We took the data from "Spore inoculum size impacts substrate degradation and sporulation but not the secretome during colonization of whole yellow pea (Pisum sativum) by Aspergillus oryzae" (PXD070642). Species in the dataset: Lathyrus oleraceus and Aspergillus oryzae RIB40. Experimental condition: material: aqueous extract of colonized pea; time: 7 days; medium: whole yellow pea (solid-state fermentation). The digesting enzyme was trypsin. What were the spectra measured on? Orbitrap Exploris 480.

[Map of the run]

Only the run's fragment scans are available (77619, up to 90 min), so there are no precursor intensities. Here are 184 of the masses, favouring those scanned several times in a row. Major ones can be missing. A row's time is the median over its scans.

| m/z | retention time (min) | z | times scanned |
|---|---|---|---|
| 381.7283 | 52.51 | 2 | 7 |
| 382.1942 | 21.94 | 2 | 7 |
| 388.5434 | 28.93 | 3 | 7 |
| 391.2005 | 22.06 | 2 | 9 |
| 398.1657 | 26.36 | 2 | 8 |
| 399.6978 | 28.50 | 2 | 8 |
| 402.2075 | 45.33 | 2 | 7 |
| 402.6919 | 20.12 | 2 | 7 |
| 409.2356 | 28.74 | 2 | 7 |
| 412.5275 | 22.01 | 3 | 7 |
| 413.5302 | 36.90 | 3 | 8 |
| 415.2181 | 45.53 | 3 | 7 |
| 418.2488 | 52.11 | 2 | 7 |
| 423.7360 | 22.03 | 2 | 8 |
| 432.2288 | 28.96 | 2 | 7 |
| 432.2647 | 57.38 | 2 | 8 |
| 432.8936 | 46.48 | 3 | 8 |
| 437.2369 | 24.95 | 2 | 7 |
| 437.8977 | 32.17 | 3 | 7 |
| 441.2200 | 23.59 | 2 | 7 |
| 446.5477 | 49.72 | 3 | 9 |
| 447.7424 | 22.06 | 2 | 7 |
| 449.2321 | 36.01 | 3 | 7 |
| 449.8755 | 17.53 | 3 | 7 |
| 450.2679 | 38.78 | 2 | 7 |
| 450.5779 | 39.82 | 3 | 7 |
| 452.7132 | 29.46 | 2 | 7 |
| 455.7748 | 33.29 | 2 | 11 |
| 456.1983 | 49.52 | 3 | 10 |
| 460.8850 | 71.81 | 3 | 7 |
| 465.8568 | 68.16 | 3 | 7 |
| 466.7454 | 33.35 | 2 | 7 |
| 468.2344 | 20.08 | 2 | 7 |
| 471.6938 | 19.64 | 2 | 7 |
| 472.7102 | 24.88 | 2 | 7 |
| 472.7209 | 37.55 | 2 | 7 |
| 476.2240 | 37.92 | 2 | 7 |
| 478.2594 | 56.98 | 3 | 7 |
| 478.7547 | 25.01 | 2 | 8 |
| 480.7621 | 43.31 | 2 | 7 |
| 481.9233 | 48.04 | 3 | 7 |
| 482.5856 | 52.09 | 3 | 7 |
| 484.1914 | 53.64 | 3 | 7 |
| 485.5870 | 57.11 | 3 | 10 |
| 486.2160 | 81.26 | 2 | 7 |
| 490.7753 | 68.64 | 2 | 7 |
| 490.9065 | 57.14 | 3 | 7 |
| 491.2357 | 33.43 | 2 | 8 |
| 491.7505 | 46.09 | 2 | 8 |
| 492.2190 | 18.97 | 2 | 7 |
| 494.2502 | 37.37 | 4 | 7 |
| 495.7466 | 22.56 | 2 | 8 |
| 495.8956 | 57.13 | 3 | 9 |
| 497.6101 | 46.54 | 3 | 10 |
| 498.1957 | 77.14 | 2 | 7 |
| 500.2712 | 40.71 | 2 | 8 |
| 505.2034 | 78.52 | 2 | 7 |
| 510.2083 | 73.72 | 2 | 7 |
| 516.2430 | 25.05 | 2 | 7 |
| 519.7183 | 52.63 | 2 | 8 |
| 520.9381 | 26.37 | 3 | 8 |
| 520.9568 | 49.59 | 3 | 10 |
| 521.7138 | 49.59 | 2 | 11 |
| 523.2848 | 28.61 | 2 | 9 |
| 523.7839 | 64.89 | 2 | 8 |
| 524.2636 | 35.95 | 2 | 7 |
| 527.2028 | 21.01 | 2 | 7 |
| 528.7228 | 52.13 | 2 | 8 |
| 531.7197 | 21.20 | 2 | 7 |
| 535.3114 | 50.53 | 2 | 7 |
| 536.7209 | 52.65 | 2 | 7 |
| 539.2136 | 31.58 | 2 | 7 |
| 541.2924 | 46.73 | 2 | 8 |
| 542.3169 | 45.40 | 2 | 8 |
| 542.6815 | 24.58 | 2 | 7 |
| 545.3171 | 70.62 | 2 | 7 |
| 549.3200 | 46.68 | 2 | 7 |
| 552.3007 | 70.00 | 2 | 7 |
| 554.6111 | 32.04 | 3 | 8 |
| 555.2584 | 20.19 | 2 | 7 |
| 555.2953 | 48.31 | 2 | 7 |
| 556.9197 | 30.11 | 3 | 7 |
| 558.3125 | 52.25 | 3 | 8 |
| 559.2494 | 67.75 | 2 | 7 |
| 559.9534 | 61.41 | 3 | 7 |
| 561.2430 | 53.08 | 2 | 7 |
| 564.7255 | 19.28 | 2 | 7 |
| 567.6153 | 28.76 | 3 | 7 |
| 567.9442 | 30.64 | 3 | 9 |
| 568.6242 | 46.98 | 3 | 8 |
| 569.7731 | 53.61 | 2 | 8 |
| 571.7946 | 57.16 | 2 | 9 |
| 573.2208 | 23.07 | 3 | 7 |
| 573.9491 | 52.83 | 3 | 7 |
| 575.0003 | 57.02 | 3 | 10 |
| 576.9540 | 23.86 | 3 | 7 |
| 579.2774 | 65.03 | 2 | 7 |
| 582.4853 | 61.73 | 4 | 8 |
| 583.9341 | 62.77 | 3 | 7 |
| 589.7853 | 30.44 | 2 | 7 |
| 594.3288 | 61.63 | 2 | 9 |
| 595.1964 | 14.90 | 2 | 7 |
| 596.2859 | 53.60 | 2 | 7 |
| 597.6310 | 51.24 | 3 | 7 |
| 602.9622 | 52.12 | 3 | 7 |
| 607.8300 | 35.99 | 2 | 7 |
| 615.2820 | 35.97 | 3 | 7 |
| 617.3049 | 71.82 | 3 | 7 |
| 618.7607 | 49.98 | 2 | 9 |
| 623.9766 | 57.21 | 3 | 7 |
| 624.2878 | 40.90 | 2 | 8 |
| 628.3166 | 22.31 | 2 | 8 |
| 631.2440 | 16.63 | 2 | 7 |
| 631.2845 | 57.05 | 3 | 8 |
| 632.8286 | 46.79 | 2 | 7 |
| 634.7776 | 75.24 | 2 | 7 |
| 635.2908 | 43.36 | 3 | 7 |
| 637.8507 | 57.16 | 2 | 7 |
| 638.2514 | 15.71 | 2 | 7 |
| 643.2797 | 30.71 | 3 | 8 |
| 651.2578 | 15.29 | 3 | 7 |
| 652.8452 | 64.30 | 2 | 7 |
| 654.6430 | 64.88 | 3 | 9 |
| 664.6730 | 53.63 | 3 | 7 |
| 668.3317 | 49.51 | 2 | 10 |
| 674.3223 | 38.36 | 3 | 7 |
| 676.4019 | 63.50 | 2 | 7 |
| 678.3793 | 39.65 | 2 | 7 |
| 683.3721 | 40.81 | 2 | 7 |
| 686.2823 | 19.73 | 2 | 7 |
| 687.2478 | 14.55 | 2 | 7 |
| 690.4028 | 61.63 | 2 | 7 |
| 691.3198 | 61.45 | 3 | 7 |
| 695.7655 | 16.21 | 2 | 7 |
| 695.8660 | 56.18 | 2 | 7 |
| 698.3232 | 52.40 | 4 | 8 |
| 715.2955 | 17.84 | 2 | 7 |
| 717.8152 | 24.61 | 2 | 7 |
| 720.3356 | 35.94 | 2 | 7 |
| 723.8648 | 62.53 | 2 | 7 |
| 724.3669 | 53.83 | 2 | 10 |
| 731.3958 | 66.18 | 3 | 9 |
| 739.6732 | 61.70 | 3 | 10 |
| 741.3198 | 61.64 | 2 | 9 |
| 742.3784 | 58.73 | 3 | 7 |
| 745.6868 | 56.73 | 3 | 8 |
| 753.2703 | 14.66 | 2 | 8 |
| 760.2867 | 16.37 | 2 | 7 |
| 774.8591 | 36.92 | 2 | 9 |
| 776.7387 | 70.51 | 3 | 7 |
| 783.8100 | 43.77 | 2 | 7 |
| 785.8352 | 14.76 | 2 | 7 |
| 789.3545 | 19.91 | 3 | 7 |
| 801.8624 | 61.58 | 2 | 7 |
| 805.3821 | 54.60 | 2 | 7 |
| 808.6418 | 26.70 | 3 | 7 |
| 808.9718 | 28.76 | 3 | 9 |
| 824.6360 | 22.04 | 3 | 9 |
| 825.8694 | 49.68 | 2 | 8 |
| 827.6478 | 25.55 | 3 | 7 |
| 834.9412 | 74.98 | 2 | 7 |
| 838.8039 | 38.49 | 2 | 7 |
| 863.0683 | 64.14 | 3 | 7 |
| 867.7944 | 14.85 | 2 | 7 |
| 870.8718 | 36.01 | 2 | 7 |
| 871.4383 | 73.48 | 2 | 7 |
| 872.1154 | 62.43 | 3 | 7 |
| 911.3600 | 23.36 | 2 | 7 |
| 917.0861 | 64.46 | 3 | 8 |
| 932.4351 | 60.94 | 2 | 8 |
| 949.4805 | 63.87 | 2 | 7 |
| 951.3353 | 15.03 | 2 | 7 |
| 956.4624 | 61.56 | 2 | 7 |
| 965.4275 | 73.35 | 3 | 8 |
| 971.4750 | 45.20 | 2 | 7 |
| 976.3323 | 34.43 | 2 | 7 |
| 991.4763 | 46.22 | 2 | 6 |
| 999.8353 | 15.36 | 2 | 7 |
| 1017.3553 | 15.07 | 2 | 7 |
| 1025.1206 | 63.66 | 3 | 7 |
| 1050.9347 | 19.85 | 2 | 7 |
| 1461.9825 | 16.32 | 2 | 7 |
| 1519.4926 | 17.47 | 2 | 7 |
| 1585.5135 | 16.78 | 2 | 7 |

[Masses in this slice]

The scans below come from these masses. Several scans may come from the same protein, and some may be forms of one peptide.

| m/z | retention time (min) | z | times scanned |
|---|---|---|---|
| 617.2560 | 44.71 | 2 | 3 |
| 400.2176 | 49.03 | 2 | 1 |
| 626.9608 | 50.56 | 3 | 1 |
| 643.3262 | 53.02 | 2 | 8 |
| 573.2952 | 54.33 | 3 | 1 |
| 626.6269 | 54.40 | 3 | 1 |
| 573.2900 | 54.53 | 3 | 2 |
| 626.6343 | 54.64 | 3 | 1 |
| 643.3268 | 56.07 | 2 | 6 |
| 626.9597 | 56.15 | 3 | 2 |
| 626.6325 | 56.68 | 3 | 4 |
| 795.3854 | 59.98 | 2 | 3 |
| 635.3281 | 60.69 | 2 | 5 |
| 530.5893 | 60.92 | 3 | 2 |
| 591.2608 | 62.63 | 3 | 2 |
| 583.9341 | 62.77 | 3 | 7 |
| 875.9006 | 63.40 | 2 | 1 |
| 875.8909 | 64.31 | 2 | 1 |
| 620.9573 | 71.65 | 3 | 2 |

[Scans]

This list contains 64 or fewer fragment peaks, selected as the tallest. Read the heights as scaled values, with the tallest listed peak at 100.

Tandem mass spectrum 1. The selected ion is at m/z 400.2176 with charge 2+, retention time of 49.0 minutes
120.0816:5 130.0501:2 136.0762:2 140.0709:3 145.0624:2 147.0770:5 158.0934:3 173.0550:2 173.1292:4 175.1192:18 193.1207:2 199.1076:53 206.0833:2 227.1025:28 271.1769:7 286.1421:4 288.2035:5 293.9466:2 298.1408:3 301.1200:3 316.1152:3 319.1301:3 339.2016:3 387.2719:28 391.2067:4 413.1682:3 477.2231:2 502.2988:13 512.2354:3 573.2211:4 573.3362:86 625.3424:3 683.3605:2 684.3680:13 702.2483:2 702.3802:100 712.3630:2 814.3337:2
Matched peaks: 158.0934 = y1-NH3 | 175.1192 = y1 | 199.1076 = a2 | 227.1025 = b2 | 271.1769 = y2-NH3 | 286.1421 = internal-ADV | 288.2035 = y2 | 298.1408 = b3 | 316.1152 = internal-EAD | 387.2719 = y3 | 413.1682 = b4 | 502.2988 = y4 | 512.2354 = b5 | 573.3362 = y5 | 684.3680 = y6-H2O | 702.3802 = y6
Top candidate: PEADVIR (firm)

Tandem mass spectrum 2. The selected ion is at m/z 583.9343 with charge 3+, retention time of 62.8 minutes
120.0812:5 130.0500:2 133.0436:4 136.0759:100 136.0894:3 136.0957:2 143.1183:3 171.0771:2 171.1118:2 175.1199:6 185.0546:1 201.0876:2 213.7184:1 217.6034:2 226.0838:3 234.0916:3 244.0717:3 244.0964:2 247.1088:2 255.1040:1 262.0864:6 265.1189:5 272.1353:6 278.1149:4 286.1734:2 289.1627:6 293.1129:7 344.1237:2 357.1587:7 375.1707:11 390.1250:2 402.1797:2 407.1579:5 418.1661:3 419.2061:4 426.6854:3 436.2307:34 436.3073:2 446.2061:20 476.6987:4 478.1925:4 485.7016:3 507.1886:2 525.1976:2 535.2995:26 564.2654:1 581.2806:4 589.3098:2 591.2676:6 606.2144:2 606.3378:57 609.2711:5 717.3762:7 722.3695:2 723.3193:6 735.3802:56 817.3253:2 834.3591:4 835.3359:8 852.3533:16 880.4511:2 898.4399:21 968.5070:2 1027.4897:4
Matched peaks: 120.0812 = Imm-F | 133.0436 = a1 | 136.0759 = Imm-Y | 143.1183 = internal-AV-CO | 171.1118 = internal-AV | 175.1199 = y1 | 201.0876 = internal-EA | 234.0916 = a2 | 262.0864 = b2 | 265.1189 = internal-EY-CO | 272.1353 = y2-NH3 | 278.1149 = internal-YN | 289.1627 = y2 | 293.1129 = internal-EY | 357.1587 = b3-H2O | 375.1707 = b3 | 407.1579 = internal-YNE | 419.2061 = y3-NH3 | 436.2307 = y3 | 446.2061 = b4 | 478.1925 = internal-AYNE | 535.2995 = y4 | 581.2806 = a5 | 589.3098 = y5-NH3 | 606.3378 = y5 | 609.2711 = b5 | 717.3762 = y6-H2O | 723.3193 = b6 | 735.3802 = y6 | 835.3359 = b7-NH3 | 852.3533 = b7 | 898.4399 = y7 | 1027.4897 = y8
Top candidate: C[Carbamidomethyl]TIAYNEYEAVFNR (firm)

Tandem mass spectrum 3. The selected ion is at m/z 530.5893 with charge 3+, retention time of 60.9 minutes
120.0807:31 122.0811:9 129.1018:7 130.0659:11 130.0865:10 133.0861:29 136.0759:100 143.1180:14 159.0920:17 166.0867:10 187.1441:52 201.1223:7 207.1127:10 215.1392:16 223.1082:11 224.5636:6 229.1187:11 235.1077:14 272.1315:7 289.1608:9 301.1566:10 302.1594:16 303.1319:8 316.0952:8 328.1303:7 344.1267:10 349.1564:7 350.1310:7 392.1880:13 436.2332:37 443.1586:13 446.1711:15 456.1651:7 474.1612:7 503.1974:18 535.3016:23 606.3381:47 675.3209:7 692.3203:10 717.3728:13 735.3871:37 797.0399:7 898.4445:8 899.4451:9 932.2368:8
Against scan 2, the neutral mass is about 160.04 Da lighter. Shared peaks include that scan's y2, y3, y4, y5, y6 and y7. Shifted by that mass: that scan's b3 to 215.1392 (b2 here), b7 to 692.3203 (b6 here).
Matched peaks: 120.0807 = Imm-F | 136.0759 = Imm-Y | 187.1441 = a2 | 207.1127 = internal-AY-CO | 215.1392 = b2 | 235.1077 = internal-AY | 272.1315 = y2-NH3 | 289.1608 = y2 | 436.2332 = y3 | 535.3016 = y4 | 606.3381 = y5 | 692.3203 = b6 | 717.3728 = y6-H2O | 735.3871 = y6 | 898.4445 = y7 | 899.4451 = y7 isotope
Top candidate: TIAYNEYEAVFNR (firm)

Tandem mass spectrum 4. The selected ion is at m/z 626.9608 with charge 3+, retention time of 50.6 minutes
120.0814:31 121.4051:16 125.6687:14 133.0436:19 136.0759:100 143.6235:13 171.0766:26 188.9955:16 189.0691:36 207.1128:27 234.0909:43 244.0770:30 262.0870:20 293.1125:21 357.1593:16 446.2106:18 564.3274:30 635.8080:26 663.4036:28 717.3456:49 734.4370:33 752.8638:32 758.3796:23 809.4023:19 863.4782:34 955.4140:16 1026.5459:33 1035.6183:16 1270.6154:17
Matched peaks: 120.0814 = Imm-F | 133.0436 = a1 | 136.0759 = Imm-Y | 234.0909 = a2 | 244.0770 = b2-H2O | 262.0870 = b2 | 357.1593 = b3-H2O | 446.2106 = b4 | 564.3274 = y4 | 635.8080 = y10++ | 663.4036 = y5 | 717.3456 = y11++ | 734.4370 = y6 | 752.8638 = y12++ | 809.4023 = y13++ | 863.4782 = y7 | 1026.5459 = y8 | 1270.6154 = y10
Top candidate: C[Carbamidomethyl]TIAYN[Deamidated]EYEAVFNRK (good)

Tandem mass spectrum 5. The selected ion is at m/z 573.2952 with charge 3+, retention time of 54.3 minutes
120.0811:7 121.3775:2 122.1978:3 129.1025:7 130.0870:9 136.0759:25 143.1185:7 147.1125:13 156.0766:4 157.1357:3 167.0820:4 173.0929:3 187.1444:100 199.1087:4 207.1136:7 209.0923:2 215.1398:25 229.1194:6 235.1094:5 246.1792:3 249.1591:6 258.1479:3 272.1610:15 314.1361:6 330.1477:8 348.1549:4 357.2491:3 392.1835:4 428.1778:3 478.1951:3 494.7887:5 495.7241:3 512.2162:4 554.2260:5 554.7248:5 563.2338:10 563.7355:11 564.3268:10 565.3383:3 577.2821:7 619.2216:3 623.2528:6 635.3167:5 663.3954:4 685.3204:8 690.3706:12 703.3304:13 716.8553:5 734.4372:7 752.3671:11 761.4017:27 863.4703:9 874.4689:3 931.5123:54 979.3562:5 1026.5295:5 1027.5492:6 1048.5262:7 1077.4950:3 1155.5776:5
Relative to scan 4, the neutral mass is about 161.00 Da lighter. The peaks in common include that scan's y4, y5, y6, y7 and y8.
Matched peaks: 120.0811 = Imm-F | 129.1025 = y1-H2O | 130.0870 = y1-NH3 | 136.0759 = Imm-Y | 147.1125 = y1 | 187.1444 = a2 | 207.1136 = internal-AY-CO | 215.1398 = b2 | 235.1094 = internal-AY | 478.1951 = internal-AYNE | 564.3268 = y4 | 635.3167 = y10++ | 663.3954 = y5 | 716.8553 = y11++ | 734.4372 = y6 | 752.3671 = y12++ | 863.4703 = y7 | 1026.5295 = y8 | 1155.5776 = y9
Top candidate: TIAYNEYEAVFNRK (good)

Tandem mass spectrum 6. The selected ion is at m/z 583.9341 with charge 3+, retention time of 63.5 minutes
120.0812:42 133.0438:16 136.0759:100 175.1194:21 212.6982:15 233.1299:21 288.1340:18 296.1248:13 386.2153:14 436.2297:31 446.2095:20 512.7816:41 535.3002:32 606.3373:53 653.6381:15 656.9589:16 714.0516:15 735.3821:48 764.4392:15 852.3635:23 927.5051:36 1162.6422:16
Same precursor as scan 2. Shared peaks include that scan's b4, b7, y1, y3, y4, y5 and y6.
Matched peaks: 120.0812 = Imm-F | 133.0438 = a1 | 136.0759 = Imm-Y | 175.1194 = y1 | 436.2297 = y3 | 446.2095 = b4 | 535.3002 = y4 | 606.3373 = y5 | 735.3821 = y6 | 852.3635 = b7
Top candidate: C[Carbamidomethyl]TIAYNEYEAVFNR (firm)

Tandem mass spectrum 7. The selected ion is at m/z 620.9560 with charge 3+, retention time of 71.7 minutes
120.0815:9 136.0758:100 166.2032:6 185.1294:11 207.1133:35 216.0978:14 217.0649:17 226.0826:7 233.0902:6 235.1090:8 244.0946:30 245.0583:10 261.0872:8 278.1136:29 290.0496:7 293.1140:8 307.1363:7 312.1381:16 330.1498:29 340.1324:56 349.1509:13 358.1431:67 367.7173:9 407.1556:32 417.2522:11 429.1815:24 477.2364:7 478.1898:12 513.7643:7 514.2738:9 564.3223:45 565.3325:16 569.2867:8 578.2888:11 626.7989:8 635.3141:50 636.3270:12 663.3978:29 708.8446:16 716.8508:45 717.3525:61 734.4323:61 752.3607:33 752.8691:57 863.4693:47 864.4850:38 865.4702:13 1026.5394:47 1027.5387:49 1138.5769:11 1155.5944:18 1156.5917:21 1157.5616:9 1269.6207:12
Against scan 4, this peptide measures about 18.01 Da lighter. Shared peaks include that scan's y4, y5, y6, y7 and y8.
Matched peaks: 120.0815 = Imm-F | 136.0758 = Imm-Y | 185.1294 = internal-IA | 207.1133 = internal-AY-CO | 216.0978 = internal-NE-CO | 217.0649 = a2 | 226.0826 = internal-NE-H2O | 235.1090 = internal-AY | 244.0946 = internal-NE | 245.0583 = b2 | 278.1136 = internal-YN | 293.1140 = internal-EY | 330.1498 = a3 | 340.1324 = b3-H2O | 349.1509 = internal-AYN | 358.1431 = b3 | 367.7173 = y6++ | 407.1556 = internal-YNE | 417.2522 = y3 | 429.1815 = b4 | 478.1898 = internal-AYNE | 513.7643 = y8++ | 564.3223 = y4 | 569.2867 = y9-H2O++ | 578.2888 = y9++ | 626.7989 = y10-NH3++ | 635.3141 = y10++ | 663.3978 = y5 | 716.8508 = y11++ | 717.3525 = y11++ isotope | 734.4323 = y6 | 752.3607 = y12++ | 752.8691 = y12++ isotope | 863.4693 = y7 | 1026.5394 = y8 | 1027.5387 = y8 isotope | 1155.5944 = y9 | 1156.5917 = y9 isotope | 1269.6207 = y10
Top candidate: C[Pyro-carbamidomethyl]TIAYNEYEAVFNRK (fair)

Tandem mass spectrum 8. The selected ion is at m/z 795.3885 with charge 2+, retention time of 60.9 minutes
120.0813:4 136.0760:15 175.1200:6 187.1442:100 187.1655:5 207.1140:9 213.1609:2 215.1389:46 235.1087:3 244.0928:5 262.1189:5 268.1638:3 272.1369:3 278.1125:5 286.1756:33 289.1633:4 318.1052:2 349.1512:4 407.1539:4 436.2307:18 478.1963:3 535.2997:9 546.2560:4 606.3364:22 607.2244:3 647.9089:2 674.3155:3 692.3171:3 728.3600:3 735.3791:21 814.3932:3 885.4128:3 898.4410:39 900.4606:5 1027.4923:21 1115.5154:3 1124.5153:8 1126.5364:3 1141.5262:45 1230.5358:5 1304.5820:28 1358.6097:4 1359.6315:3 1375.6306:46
The same neutral mass as scan 3, at another charge and at about the same time. Shared peaks include that scan's b2, b6, y2, y3, y4, y5, y6 and y7.
Matched peaks: 120.0813 = Imm-F | 136.0760 = Imm-Y | 175.1200 = y1 | 187.1442 = a2 | 207.1140 = internal-AY-CO | 215.1389 = b2 | 235.1087 = internal-AY | 244.0928 = internal-NE | 262.1189 = internal-FN | 268.1638 = b3-H2O | 272.1369 = y2-NH3 | 278.1125 = internal-YN | 286.1756 = b3 | 289.1633 = y2 | 349.1512 = internal-AYN | 407.1539 = internal-YNE | 436.2307 = y3 | 478.1963 = internal-AYNE | 535.2997 = y4 | 546.2560 = b5-NH3 | 606.3364 = y5 | 674.3155 = b6-H2O | 692.3171 = b6 | 735.3791 = y6 | 898.4410 = y7 | 1027.4923 = y8 | 1141.5262 = y9 | 1304.5820 = y10 | 1358.6097 = y11-NH3 | 1375.6306 = y11
Top candidate: TIAYNEYEAVFNR (good)

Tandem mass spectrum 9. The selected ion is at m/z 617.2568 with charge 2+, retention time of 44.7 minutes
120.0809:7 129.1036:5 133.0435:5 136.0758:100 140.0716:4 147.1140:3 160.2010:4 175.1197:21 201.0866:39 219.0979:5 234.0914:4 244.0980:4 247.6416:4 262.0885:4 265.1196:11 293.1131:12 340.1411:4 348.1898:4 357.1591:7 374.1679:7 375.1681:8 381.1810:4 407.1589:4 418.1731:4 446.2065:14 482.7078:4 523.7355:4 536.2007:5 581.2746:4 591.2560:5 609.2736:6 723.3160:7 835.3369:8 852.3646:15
Against scan 6, the neutral mass is about 516.28 Da lighter. Shared peaks include scan 6's b4 and b7. Moved by the same mass: scan 6's y6 to 219.0979 (y2 here).
Matched peaks: 133.0435 = a1 | 136.0758 = Imm-Y | 201.0866 = y2-H2O | 219.0979 = y2 | 234.0914 = a2 | 262.0885 = b2 | 265.1196 = internal-EY-CO | 293.1131 = internal-EY | 357.1591 = b3-H2O | 375.1681 = b3 | 407.1589 = internal-YNE | 446.2065 = b4 | 536.2007 = internal-NEYE | 581.2746 = a5 | 591.2560 = b5-H2O | 609.2736 = b5 | 723.3160 = b6 | 835.3369 = b7-NH3 | 852.3646 = b7
Top candidate: C[Carbamidomethyl]TIAYNEYEA (firm)

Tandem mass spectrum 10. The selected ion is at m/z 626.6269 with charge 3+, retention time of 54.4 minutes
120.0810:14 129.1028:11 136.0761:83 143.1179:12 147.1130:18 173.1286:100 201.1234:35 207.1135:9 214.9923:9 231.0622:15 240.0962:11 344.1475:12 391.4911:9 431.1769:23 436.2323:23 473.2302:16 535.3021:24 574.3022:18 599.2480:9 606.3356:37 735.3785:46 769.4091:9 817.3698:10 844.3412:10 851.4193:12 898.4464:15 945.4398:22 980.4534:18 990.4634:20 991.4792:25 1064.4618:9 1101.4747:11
Relative to scan 2, the neutral mass is about 128.08 Da heavier. Shared peaks include scan 2's y3, y4, y5, y6 and y7. Shifted by that mass: scan 2's b7 to 980.4534 (b8 here).
Matched peaks: 120.0810 = Imm-F | 136.0761 = Imm-Y | 436.2323 = y3 | 535.3021 = y4 | 574.3022 = b5 | 606.3356 = y5 | 735.3785 = y6 | 851.4193 = b7 | 898.4464 = y7 | 980.4534 = b8
Top candidate: KC[Carbamidomethyl]TIAYNEYEAVFNR (good)

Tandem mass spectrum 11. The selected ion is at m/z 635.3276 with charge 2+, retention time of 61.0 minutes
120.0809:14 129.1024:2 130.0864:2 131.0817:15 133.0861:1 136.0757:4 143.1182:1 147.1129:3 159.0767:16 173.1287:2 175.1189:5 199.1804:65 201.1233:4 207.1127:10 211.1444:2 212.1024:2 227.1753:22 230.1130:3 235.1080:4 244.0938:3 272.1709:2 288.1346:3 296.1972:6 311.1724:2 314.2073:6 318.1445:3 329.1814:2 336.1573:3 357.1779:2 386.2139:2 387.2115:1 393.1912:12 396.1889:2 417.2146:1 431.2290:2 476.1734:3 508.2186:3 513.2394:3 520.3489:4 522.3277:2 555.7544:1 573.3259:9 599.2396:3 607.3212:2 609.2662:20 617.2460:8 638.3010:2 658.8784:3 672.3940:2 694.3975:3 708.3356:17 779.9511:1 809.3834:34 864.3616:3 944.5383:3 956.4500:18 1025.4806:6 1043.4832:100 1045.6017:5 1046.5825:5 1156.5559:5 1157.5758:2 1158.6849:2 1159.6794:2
Matched peaks: 120.0809 = Imm-F | 173.1287 = internal-IS-CO | 175.1189 = y1 | 199.1804 = a2 | 201.1233 = internal-IS | 207.1127 = internal-SF-CO | 227.1753 = b2 | 235.1080 = internal-SF | 296.1972 = b3-H2O | 314.2073 = b3 | 318.1445 = internal-SFT-H2O | 336.1573 = internal-SFT | 393.1912 = y3 | 396.1889 = y7-H2O++ | 508.2186 = y4 | 513.2394 = y9-H2O++ | 609.2662 = y5 | 708.3356 = y6 | 809.3834 = y7 | 956.4500 = y8 | 1025.4806 = y9-H2O | 1043.4832 = y9 | 1156.5559 = y10
Top candidate: LISFTVTDSMR (firm)

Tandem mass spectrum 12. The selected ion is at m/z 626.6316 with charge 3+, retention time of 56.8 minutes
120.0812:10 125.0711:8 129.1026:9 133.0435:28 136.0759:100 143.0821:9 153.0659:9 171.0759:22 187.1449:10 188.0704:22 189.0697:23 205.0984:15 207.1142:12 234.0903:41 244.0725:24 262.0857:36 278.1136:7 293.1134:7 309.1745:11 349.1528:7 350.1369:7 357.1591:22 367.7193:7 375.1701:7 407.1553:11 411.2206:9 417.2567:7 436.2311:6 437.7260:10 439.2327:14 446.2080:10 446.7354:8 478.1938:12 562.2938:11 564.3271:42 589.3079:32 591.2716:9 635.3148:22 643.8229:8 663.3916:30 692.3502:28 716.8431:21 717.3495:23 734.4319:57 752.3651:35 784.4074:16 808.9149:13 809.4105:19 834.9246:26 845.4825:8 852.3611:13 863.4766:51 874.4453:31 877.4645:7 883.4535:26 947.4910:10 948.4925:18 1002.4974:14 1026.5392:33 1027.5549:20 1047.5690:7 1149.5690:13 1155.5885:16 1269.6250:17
Relative to scan 4, the neutral mass is about 0.99 Da lighter. Recurring here: scan 4's b2, b4, y4, y5, y6, y7 and y8. Moved by the same mass, divided by the ion's charge: scan 4's y10 to 1269.6250, y10++ to 635.3148, y11++ to 716.8431, y12++ to 752.3651, y13++ to 808.9149.
Matched peaks: 120.0812 = Imm-F | 129.1026 = y1-H2O | 133.0435 = a1 | 136.0759 = Imm-Y | 234.0903 = a2 | 244.0725 = b2-H2O | 262.0857 = b2 | 278.1136 = internal-YN | 293.1134 = internal-EY | 349.1528 = internal-AYN | 357.1591 = b3-H2O | 367.7193 = y6++ | 375.1701 = b3 | 407.1553 = internal-YNE | 417.2567 = y3 | 446.2080 = b4 | 478.1938 = internal-AYNE | 564.3271 = y4 | 635.3148 = y10++ | 663.3916 = y5 | 716.8431 = y11++ | 717.3495 = y11++ isotope | 734.4319 = y6 | 752.3651 = y12++ | 808.9149 = y13++ | 809.4105 = y13++ isotope | 852.3611 = b7 | 863.4766 = y7 | 1026.5392 = y8 | 1155.5885 = y9 | 1269.6250 = y10
Top candidate: C[Carbamidomethyl]TIAYNEYEAVFNRK (firm)

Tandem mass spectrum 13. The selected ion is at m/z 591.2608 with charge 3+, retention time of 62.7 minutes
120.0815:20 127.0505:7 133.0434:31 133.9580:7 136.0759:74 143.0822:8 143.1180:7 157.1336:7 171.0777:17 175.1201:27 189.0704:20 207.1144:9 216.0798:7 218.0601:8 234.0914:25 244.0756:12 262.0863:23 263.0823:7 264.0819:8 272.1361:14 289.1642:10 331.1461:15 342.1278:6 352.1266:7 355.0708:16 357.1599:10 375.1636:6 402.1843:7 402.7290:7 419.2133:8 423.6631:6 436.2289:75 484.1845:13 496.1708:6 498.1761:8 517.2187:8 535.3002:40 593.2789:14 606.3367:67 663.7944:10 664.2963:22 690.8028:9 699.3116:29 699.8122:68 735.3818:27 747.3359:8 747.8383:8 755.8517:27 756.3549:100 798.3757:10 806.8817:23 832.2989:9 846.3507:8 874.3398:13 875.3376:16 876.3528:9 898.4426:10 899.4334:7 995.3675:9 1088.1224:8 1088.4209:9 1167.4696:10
Compared with scan 2, this peptide measures about 21.98 Da heavier. The peaks in common include scan 2's b2, y1, y2, y3, y4, y5, y6 and y7. Shifted by that mass: scan 2's b7 to 874.3398.
Matched peaks: 120.0815 = Imm-F | 133.0434 = a1 | 136.0759 = Imm-Y | 175.1201 = y1 | 234.0914 = a2 | 244.0756 = b2-H2O | 262.0863 = b2 | 272.1361 = y2-NH3 | 289.1642 = y2 | 357.1599 = b3-H2O | 436.2289 = y3 | 535.3002 = y4 | 606.3367 = y5 | 663.7944 = y10++ | 690.8028 = y11-NH3++ | 699.3116 = y11++ | 735.3818 = y6 | 747.3359 = y12-NH3++ | 747.8383 = y12-NH3++ isotope | 755.8517 = y12++ | 846.3507 = a7 | 874.3398 = b7 | 898.4426 = y7
Top candidate: C[Carbamidomethyl]TIAYNEYEAVFNR with a sodium ion in place of a proton (+21.982 Da) (unlocalised) (good)

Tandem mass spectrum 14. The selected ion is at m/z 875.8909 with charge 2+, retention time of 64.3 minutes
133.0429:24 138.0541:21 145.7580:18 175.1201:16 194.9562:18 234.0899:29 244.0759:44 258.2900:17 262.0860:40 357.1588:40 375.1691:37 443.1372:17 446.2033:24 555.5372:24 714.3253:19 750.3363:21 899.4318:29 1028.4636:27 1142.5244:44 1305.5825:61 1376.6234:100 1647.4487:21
Relative to scan 2, the neutral mass is about 0.99 Da heavier. Recurring here: that scan's b2, b3, b4 and y1. Shifted by that mass: scan 2's y7 to 899.4318, y8 to 1028.4636.
Matched peaks: 133.0429 = a1 | 175.1201 = y1 | 234.0899 = a2 | 244.0759 = b2-H2O | 262.0860 = b2 | 357.1588 = b3-H2O | 375.1691 = b3 | 446.2033 = b4 | 899.4318 = y7 | 1028.4636 = y8 | 1142.5244 = y9 | 1305.5825 = y10 | 1376.6234 = y11
Top candidate: C[Carbamidomethyl]TIAYNEYEAVFN[Deamidated]R (good)

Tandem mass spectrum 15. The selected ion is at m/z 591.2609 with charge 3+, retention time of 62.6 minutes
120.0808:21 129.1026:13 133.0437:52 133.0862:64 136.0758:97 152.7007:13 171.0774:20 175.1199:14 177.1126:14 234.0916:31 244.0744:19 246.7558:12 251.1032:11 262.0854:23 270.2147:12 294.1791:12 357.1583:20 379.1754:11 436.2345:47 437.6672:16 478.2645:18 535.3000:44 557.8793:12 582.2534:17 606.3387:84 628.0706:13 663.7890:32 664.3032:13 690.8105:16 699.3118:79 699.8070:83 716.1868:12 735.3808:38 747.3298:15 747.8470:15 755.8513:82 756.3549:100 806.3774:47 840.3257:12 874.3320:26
The same precursor as scan 13 and at about the same time. Shared peaks include scan 13's y1, y3, y4, y5, y6, y10++, y11++ and y12++.
Matched peaks: 120.0808 = Imm-F | 133.0437 = a1 | 136.0758 = Imm-Y | 175.1199 = y1 | 234.0916 = a2 | 244.0744 = b2-H2O | 262.0854 = b2 | 357.1583 = b3-H2O | 436.2345 = y3 | 535.3000 = y4 | 582.2534 = y9++ | 606.3387 = y5 | 663.7890 = y10++ | 699.3118 = y11++ | 699.8070 = y11++ isotope | 735.3808 = y6 | 747.3298 = y12-NH3++ | 755.8513 = y12++ | 756.3549 = y12++ isotope | 806.3774 = y13++ | 874.3320 = b7
Top candidate: C[Carbamidomethyl]TIAYNEYEAVFNR and a sodium ion in place of a proton (+21.982 Da), position not fixed by the fragments (good)

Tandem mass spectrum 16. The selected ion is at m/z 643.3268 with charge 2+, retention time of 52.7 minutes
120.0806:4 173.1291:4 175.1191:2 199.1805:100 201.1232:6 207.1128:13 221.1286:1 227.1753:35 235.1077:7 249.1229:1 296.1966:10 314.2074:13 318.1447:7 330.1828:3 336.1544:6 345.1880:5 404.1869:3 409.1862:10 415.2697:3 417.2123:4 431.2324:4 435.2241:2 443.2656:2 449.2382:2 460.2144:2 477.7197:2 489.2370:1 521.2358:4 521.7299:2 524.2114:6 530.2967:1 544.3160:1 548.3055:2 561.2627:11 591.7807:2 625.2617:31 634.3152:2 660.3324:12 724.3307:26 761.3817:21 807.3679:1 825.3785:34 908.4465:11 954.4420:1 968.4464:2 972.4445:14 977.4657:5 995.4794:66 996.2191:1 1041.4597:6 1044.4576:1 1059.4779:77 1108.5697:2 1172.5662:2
Compared with scan 11, the neutral mass is about 16.00 Da heavier. Recurring here: scan 11's b2, b3 and y1. Shifted by that mass: scan 11's y3 to 409.1862, y4 to 524.2114, y5 to 625.2617, y6 to 724.3307, y7 to 825.3785.
Matched peaks: 120.0806 = Imm-F | 173.1291 = internal-IS-CO | 175.1191 = y1 | 199.1805 = a2 | 201.1232 = internal-IS | 207.1128 = internal-SF-CO | 221.1286 = internal-FT-CO | 227.1753 = b2 | 235.1077 = internal-SF | 249.1229 = internal-FT | 296.1966 = b3-H2O | 314.2074 = b3 | 318.1447 = internal-SFT-H2O | 336.1544 = internal-SFT | 345.1880 = y3-CH4SO | 404.1869 = y7-H2O++ | 409.1862 = y3 | 435.2241 = internal-SFTV | 443.2656 = b4-H2O | 449.2382 = internal-ISFT | 460.2144 = y4-CH4SO | 477.7197 = y8-H2O++ | 521.2358 = y9-H2O++ | 521.7299 = y9-NH3++ | 524.2114 = y4 | 544.3160 = b5-H2O | 561.2627 = y5-CH4SO | 625.2617 = y5 | 634.3152 = p-H2O++ | 660.3324 = y6-CH4SO | 724.3307 = y6 | 761.3817 = y7-CH4SO | 807.3679 = y7-H2O | 825.3785 = y7 | 908.4465 = y8-CH4SO | 954.4420 = y8-H2O | 972.4445 = y8 | 995.4794 = y9-CH4SO | 1041.4597 = y9-H2O | 1059.4779 = y9 | 1108.5697 = y10-CH4SO | 1172.5662 = y10
Top candidate: LISFTVTDSM[Oxidation]R (firm)

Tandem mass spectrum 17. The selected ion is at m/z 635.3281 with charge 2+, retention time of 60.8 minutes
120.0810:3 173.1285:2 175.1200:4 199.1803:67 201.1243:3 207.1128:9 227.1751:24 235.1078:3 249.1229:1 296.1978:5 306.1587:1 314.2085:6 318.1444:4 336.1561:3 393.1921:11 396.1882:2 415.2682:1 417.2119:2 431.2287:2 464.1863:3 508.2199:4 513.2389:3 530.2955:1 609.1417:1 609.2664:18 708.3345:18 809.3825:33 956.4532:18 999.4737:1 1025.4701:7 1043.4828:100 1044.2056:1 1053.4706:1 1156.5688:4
The same precursor as scan 11 and at about the same time. The peaks in common include that scan's y3, y4, y5, y6, y7, y8, y9 and y10.
Matched peaks: 120.0810 = Imm-F | 173.1285 = internal-IS-CO | 175.1200 = y1 | 199.1803 = a2 | 201.1243 = internal-IS | 207.1128 = internal-SF-CO | 227.1751 = b2 | 235.1078 = internal-SF | 249.1229 = internal-FT | 296.1978 = b3-H2O | 306.1587 = y2 | 314.2085 = b3 | 318.1444 = internal-SFT-H2O | 336.1561 = internal-SFT | 393.1921 = y3 | 396.1882 = y7-H2O++ | 508.2199 = y4 | 513.2389 = y9-H2O++ | 609.2664 = y5 | 708.3345 = y6 | 809.3825 = y7 | 956.4532 = y8 | 1025.4701 = y9-H2O | 1043.4828 = y9 | 1156.5688 = y10
Top candidate: LISFTVTDSMR (firm)

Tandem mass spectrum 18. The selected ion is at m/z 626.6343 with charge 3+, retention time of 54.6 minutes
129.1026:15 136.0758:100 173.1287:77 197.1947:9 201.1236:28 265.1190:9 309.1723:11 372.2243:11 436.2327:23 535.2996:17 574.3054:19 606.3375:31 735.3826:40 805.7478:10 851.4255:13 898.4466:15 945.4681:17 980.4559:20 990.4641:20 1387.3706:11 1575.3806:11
Same precursor as scan 10 and at about the same time. Recurring here: that scan's b5, b8, y3, y4, y5, y6 and y7.
Matched peaks: 136.0758 = Imm-Y | 436.2327 = y3 | 535.2996 = y4 | 574.3054 = b5 | 606.3375 = y5 | 735.3826 = y6 | 898.4466 = y7 | 980.4559 = b8
Top candidate: KC[Carbamidomethyl]TIAYNEYEAVFNR (good)

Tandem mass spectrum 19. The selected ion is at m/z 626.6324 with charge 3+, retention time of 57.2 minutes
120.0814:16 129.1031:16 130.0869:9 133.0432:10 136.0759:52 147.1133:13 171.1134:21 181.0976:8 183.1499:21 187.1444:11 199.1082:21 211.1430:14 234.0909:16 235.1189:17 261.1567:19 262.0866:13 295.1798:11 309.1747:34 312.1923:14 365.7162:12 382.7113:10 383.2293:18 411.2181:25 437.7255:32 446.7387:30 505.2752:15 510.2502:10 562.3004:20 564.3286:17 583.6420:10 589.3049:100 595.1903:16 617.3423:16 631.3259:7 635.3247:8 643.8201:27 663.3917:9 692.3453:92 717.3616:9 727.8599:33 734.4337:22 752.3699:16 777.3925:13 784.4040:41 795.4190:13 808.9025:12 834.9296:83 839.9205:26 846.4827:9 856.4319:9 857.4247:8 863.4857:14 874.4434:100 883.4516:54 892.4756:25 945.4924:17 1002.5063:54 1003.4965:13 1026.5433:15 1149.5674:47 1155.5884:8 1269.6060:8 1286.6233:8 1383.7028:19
Same precursor as scan 12 and at about the same time. Recurring here: scan 12's y5, y6, y7, y8, y9, y10++, y12++ and y13++.
Matched peaks: 120.0814 = Imm-F | 129.1031 = y1-H2O | 130.0869 = y1-NH3 | 133.0432 = a1 | 136.0759 = Imm-Y | 147.1133 = y1 | 234.0909 = a2 | 262.0866 = b2 | 564.3286 = y4 | 635.3247 = y10++ | 663.3917 = y5 | 734.4337 = y6 | 752.3699 = y12++ | 808.9025 = y13++ | 863.4857 = y7 | 1026.5433 = y8 | 1155.5884 = y9
Top candidate: C[Carbamidomethyl]TIAYNEYEAVFNRK (firm)
Apparently also in the isolation window: IPTLAPHFGAPSQGPFNK [z=3] - 211.1430 = b2 | 261.1567 = y2 | 312.1923 = b3 | 562.3004 = y5 | 777.3925 = y7 | 874.4434 = y8 | 1002.5063 = y10 | 1149.5674 = y11

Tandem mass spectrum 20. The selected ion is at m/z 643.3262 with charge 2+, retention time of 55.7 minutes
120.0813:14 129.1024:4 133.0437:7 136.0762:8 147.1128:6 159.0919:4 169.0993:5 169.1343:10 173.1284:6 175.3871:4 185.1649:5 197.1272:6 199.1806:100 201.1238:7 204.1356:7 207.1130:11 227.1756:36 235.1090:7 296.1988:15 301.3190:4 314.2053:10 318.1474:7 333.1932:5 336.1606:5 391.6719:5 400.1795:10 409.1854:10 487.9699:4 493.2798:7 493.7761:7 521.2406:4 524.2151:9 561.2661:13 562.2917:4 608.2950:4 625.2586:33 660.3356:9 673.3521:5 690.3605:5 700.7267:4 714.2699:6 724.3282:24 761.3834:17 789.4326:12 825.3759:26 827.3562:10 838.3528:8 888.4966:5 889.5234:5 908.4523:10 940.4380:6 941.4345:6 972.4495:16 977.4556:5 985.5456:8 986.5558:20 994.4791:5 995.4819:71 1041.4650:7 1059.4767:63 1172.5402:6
Same precursor as scan 16, but 3 min later. Shared peaks include scan 16's b3, y3, y4, y5, y6, y7, y8 and y9.
Matched peaks: 120.0813 = Imm-F | 173.1284 = internal-IS-CO | 199.1806 = a2 | 201.1238 = internal-IS | 207.1130 = internal-SF-CO | 227.1756 = b2 | 235.1090 = internal-SF | 296.1988 = b3-H2O | 314.2053 = b3 | 409.1854 = y3 | 521.2406 = y9-H2O++ | 524.2151 = y4 | 561.2661 = y5-CH4SO | 625.2586 = y5 | 724.3282 = y6 | 825.3759 = y7 | 972.4495 = y8 | 995.4819 = y9-CH4SO | 1041.4650 = y9-H2O | 1059.4767 = y9
Top candidate: LISFTVTDSM[Oxidation]R (firm)

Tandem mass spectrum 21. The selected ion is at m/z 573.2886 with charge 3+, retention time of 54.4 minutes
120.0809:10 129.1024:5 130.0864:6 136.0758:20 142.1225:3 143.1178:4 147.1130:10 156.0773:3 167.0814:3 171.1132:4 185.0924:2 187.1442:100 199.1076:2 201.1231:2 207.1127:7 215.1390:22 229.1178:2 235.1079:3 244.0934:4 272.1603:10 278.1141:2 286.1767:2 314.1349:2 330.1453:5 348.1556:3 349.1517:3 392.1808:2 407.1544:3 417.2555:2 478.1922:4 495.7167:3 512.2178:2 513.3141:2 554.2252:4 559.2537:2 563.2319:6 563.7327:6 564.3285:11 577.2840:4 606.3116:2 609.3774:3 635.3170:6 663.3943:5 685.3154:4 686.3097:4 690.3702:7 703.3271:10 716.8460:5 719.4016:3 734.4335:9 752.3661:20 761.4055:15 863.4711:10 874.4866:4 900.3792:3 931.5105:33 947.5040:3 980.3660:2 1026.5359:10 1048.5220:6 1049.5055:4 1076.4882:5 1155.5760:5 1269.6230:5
Same precursor as scan 5 and at about the same time. Shared peaks include that scan's y5, y6, y7, y8, y9, y10++, y11++ and y12++.
Matched peaks: 120.0809 = Imm-F | 129.1024 = y1-H2O | 130.0864 = y1-NH3 | 136.0758 = Imm-Y | 143.1178 = internal-AV-CO | 147.1130 = y1 | 171.1132 = internal-AV | 187.1442 = a2 | 207.1127 = internal-AY-CO | 215.1390 = b2 | 235.1079 = internal-AY | 244.0934 = internal-NE | 278.1141 = internal-YN | 286.1767 = b3 | 349.1517 = internal-AYN | 407.1544 = internal-YNE | 417.2555 = y3 | 478.1922 = internal-AYNE | 564.3285 = y4 | 635.3170 = y10++ | 663.3943 = y5 | 716.8460 = y11++ | 734.4335 = y6 | 752.3661 = y12++ | 863.4711 = y7 | 1026.5359 = y8 | 1155.5760 = y9 | 1269.6230 = y10
Top candidate: TIAYNEYEAVFNRK (firm)

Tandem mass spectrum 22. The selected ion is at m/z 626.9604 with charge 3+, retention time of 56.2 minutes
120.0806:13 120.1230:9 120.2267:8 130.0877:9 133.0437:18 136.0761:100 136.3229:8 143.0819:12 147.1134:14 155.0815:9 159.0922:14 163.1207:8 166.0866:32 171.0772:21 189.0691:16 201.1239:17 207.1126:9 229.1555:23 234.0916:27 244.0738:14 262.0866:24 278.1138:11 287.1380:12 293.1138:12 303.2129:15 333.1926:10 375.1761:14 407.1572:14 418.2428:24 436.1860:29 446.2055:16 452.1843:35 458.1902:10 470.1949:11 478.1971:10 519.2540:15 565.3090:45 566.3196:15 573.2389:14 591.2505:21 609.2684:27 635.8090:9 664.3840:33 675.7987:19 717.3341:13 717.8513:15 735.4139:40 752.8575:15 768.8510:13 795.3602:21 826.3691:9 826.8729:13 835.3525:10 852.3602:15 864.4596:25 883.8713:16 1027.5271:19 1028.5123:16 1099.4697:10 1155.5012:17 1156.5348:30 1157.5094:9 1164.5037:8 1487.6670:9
The same precursor as scan 4, but 6 min later. A modification may sit on another residue here, which would move the fragments between the two sites. Recurring here: that scan's b2, b4, y10++, y11++ and y12++.
Matched peaks: 120.0806 = Imm-F | 130.0877 = y1-NH3 | 133.0437 = a1 | 136.0761 = Imm-Y | 147.1134 = y1 | 234.0916 = a2 | 244.0738 = b2-H2O | 262.0866 = b2 | 278.1138 = internal-YN | 293.1138 = internal-EY | 303.2129 = y2 | 375.1761 = b3 | 407.1572 = internal-YNE | 418.2428 = y3 | 446.2055 = b4 | 478.1971 = internal-AYNE | 565.3090 = y4 | 591.2505 = b5-H2O | 609.2684 = b5 | 635.8090 = y10++ | 664.3840 = y5 | 717.3341 = y11++ | 735.4139 = y6 | 752.8575 = y12++ | 852.3602 = b7 | 864.4596 = y7 | 1027.5271 = y8 | 1487.6670 = y12-NH3
Top candidate: C[Carbamidomethyl]TIAYNEYEAVFN[Deamidated]RK (firm)

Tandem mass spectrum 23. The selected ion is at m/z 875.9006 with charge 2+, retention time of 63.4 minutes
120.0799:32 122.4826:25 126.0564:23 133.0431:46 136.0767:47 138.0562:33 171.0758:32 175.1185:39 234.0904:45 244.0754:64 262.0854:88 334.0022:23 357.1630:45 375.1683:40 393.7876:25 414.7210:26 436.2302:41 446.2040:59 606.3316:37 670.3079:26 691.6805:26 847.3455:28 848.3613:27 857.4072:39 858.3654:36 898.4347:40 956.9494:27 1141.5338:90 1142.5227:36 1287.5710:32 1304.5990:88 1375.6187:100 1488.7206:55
Matched peaks: 120.0799 = Imm-F | 133.0431 = a1 | 136.0767 = Imm-Y | 175.1185 = y1 | 234.0904 = a2 | 244.0754 = b2-H2O | 262.0854 = b2 | 357.1630 = b3-H2O | 375.1683 = b3 | 436.2302 = y3 | 446.2040 = b4 | 606.3316 = y5 | 898.4347 = y7 | 1141.5338 = y9 | 1287.5710 = y10-NH3 | 1304.5990 = y10 | 1375.6187 = y11 | 1488.7206 = y12
Top candidate: C[Carbamidomethyl]TIAYNEYEAVFNR with an M+1 precursor (firm)

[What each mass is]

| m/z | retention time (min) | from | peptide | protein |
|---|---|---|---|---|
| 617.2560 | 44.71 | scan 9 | C[Carbamidomethyl]TIAYNEYEA | DNA, SC005 (Q2USK9) |
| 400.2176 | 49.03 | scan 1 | PEADVIR | DNA, SC005 (Q2USK9) |
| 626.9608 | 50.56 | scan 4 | C[Carbamidomethyl]TIAYN[Deamidated]EYEAVFNRK | DNA, SC005 (Q2USK9) |
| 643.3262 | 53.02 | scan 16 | LISFTVTDSM[Oxidation]R | DNA, SC005 (Q2USK9) |
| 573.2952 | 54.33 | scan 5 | TIAYNEYEAVFNRK | DNA, SC005 (Q2USK9) |
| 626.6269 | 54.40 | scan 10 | KC[Carbamidomethyl]TIAYNEYEAVFNR | DNA, SC005 (Q2USK9) |
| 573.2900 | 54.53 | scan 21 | TIAYNEYEAVFNRK | DNA, SC005 (Q2USK9) |
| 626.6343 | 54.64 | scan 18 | KC[Carbamidomethyl]TIAYNEYEAVFNR | DNA, SC005 (Q2USK9) |
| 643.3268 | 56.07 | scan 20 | LISFTVTDSM[Oxidation]R | DNA, SC005 (Q2USK9) |
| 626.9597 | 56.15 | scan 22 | C[Carbamidomethyl]TIAYNEYEAVFN[Deamidated]RK | DNA, SC005 (Q2USK9) |
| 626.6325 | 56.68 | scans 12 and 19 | C[Carbamidomethyl]TIAYNEYEAVFNRK | DNA, SC005 (Q2USK9) |
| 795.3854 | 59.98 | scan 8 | TIAYNEYEAVFNR | DNA, SC005 (Q2USK9) |
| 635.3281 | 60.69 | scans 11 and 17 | LISFTVTDSMR | DNA, SC005 (Q2USK9) |
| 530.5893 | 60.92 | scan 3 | TIAYNEYEAVFNR | DNA, SC005 (Q2USK9) |
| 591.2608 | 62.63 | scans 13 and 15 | C[Carbamidomethyl]TIAYNEYEAVFNR plus a sodium ion in place of a proton (+21.982 Da), site not determined | DNA, SC005 (Q2USK9) |
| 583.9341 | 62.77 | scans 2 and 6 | C[Carbamidomethyl]TIAYNEYEAVFNR | DNA, SC005 (Q2USK9) |
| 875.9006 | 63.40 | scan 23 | C[Carbamidomethyl]TIAYNEYEAVFNR with an M+1 precursor | DNA, SC005 (Q2USK9) |
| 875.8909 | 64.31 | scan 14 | C[Carbamidomethyl]TIAYNEYEAVFN[Deamidated]R | DNA, SC005 (Q2USK9) |
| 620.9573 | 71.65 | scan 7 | C[Pyro-carbamidomethyl]TIAYNEYEAVFNRK (uncertain) | DNA, SC005 (Q2USK9), if the peptide is right |

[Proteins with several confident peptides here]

- Scans 1, 2, 3, 4, 5, 6, 8, 9, 10, 11, 12, 13, 14, 15, 16, 17, 18, 19, 20, 21, 22 and 23: 8 peptides of DNA, SC005 (AO090005000386, Q2USK9). These scans cover residues 205-211, 216-226 and 239-254 of its 284 residues. Scan 7 may belong here too.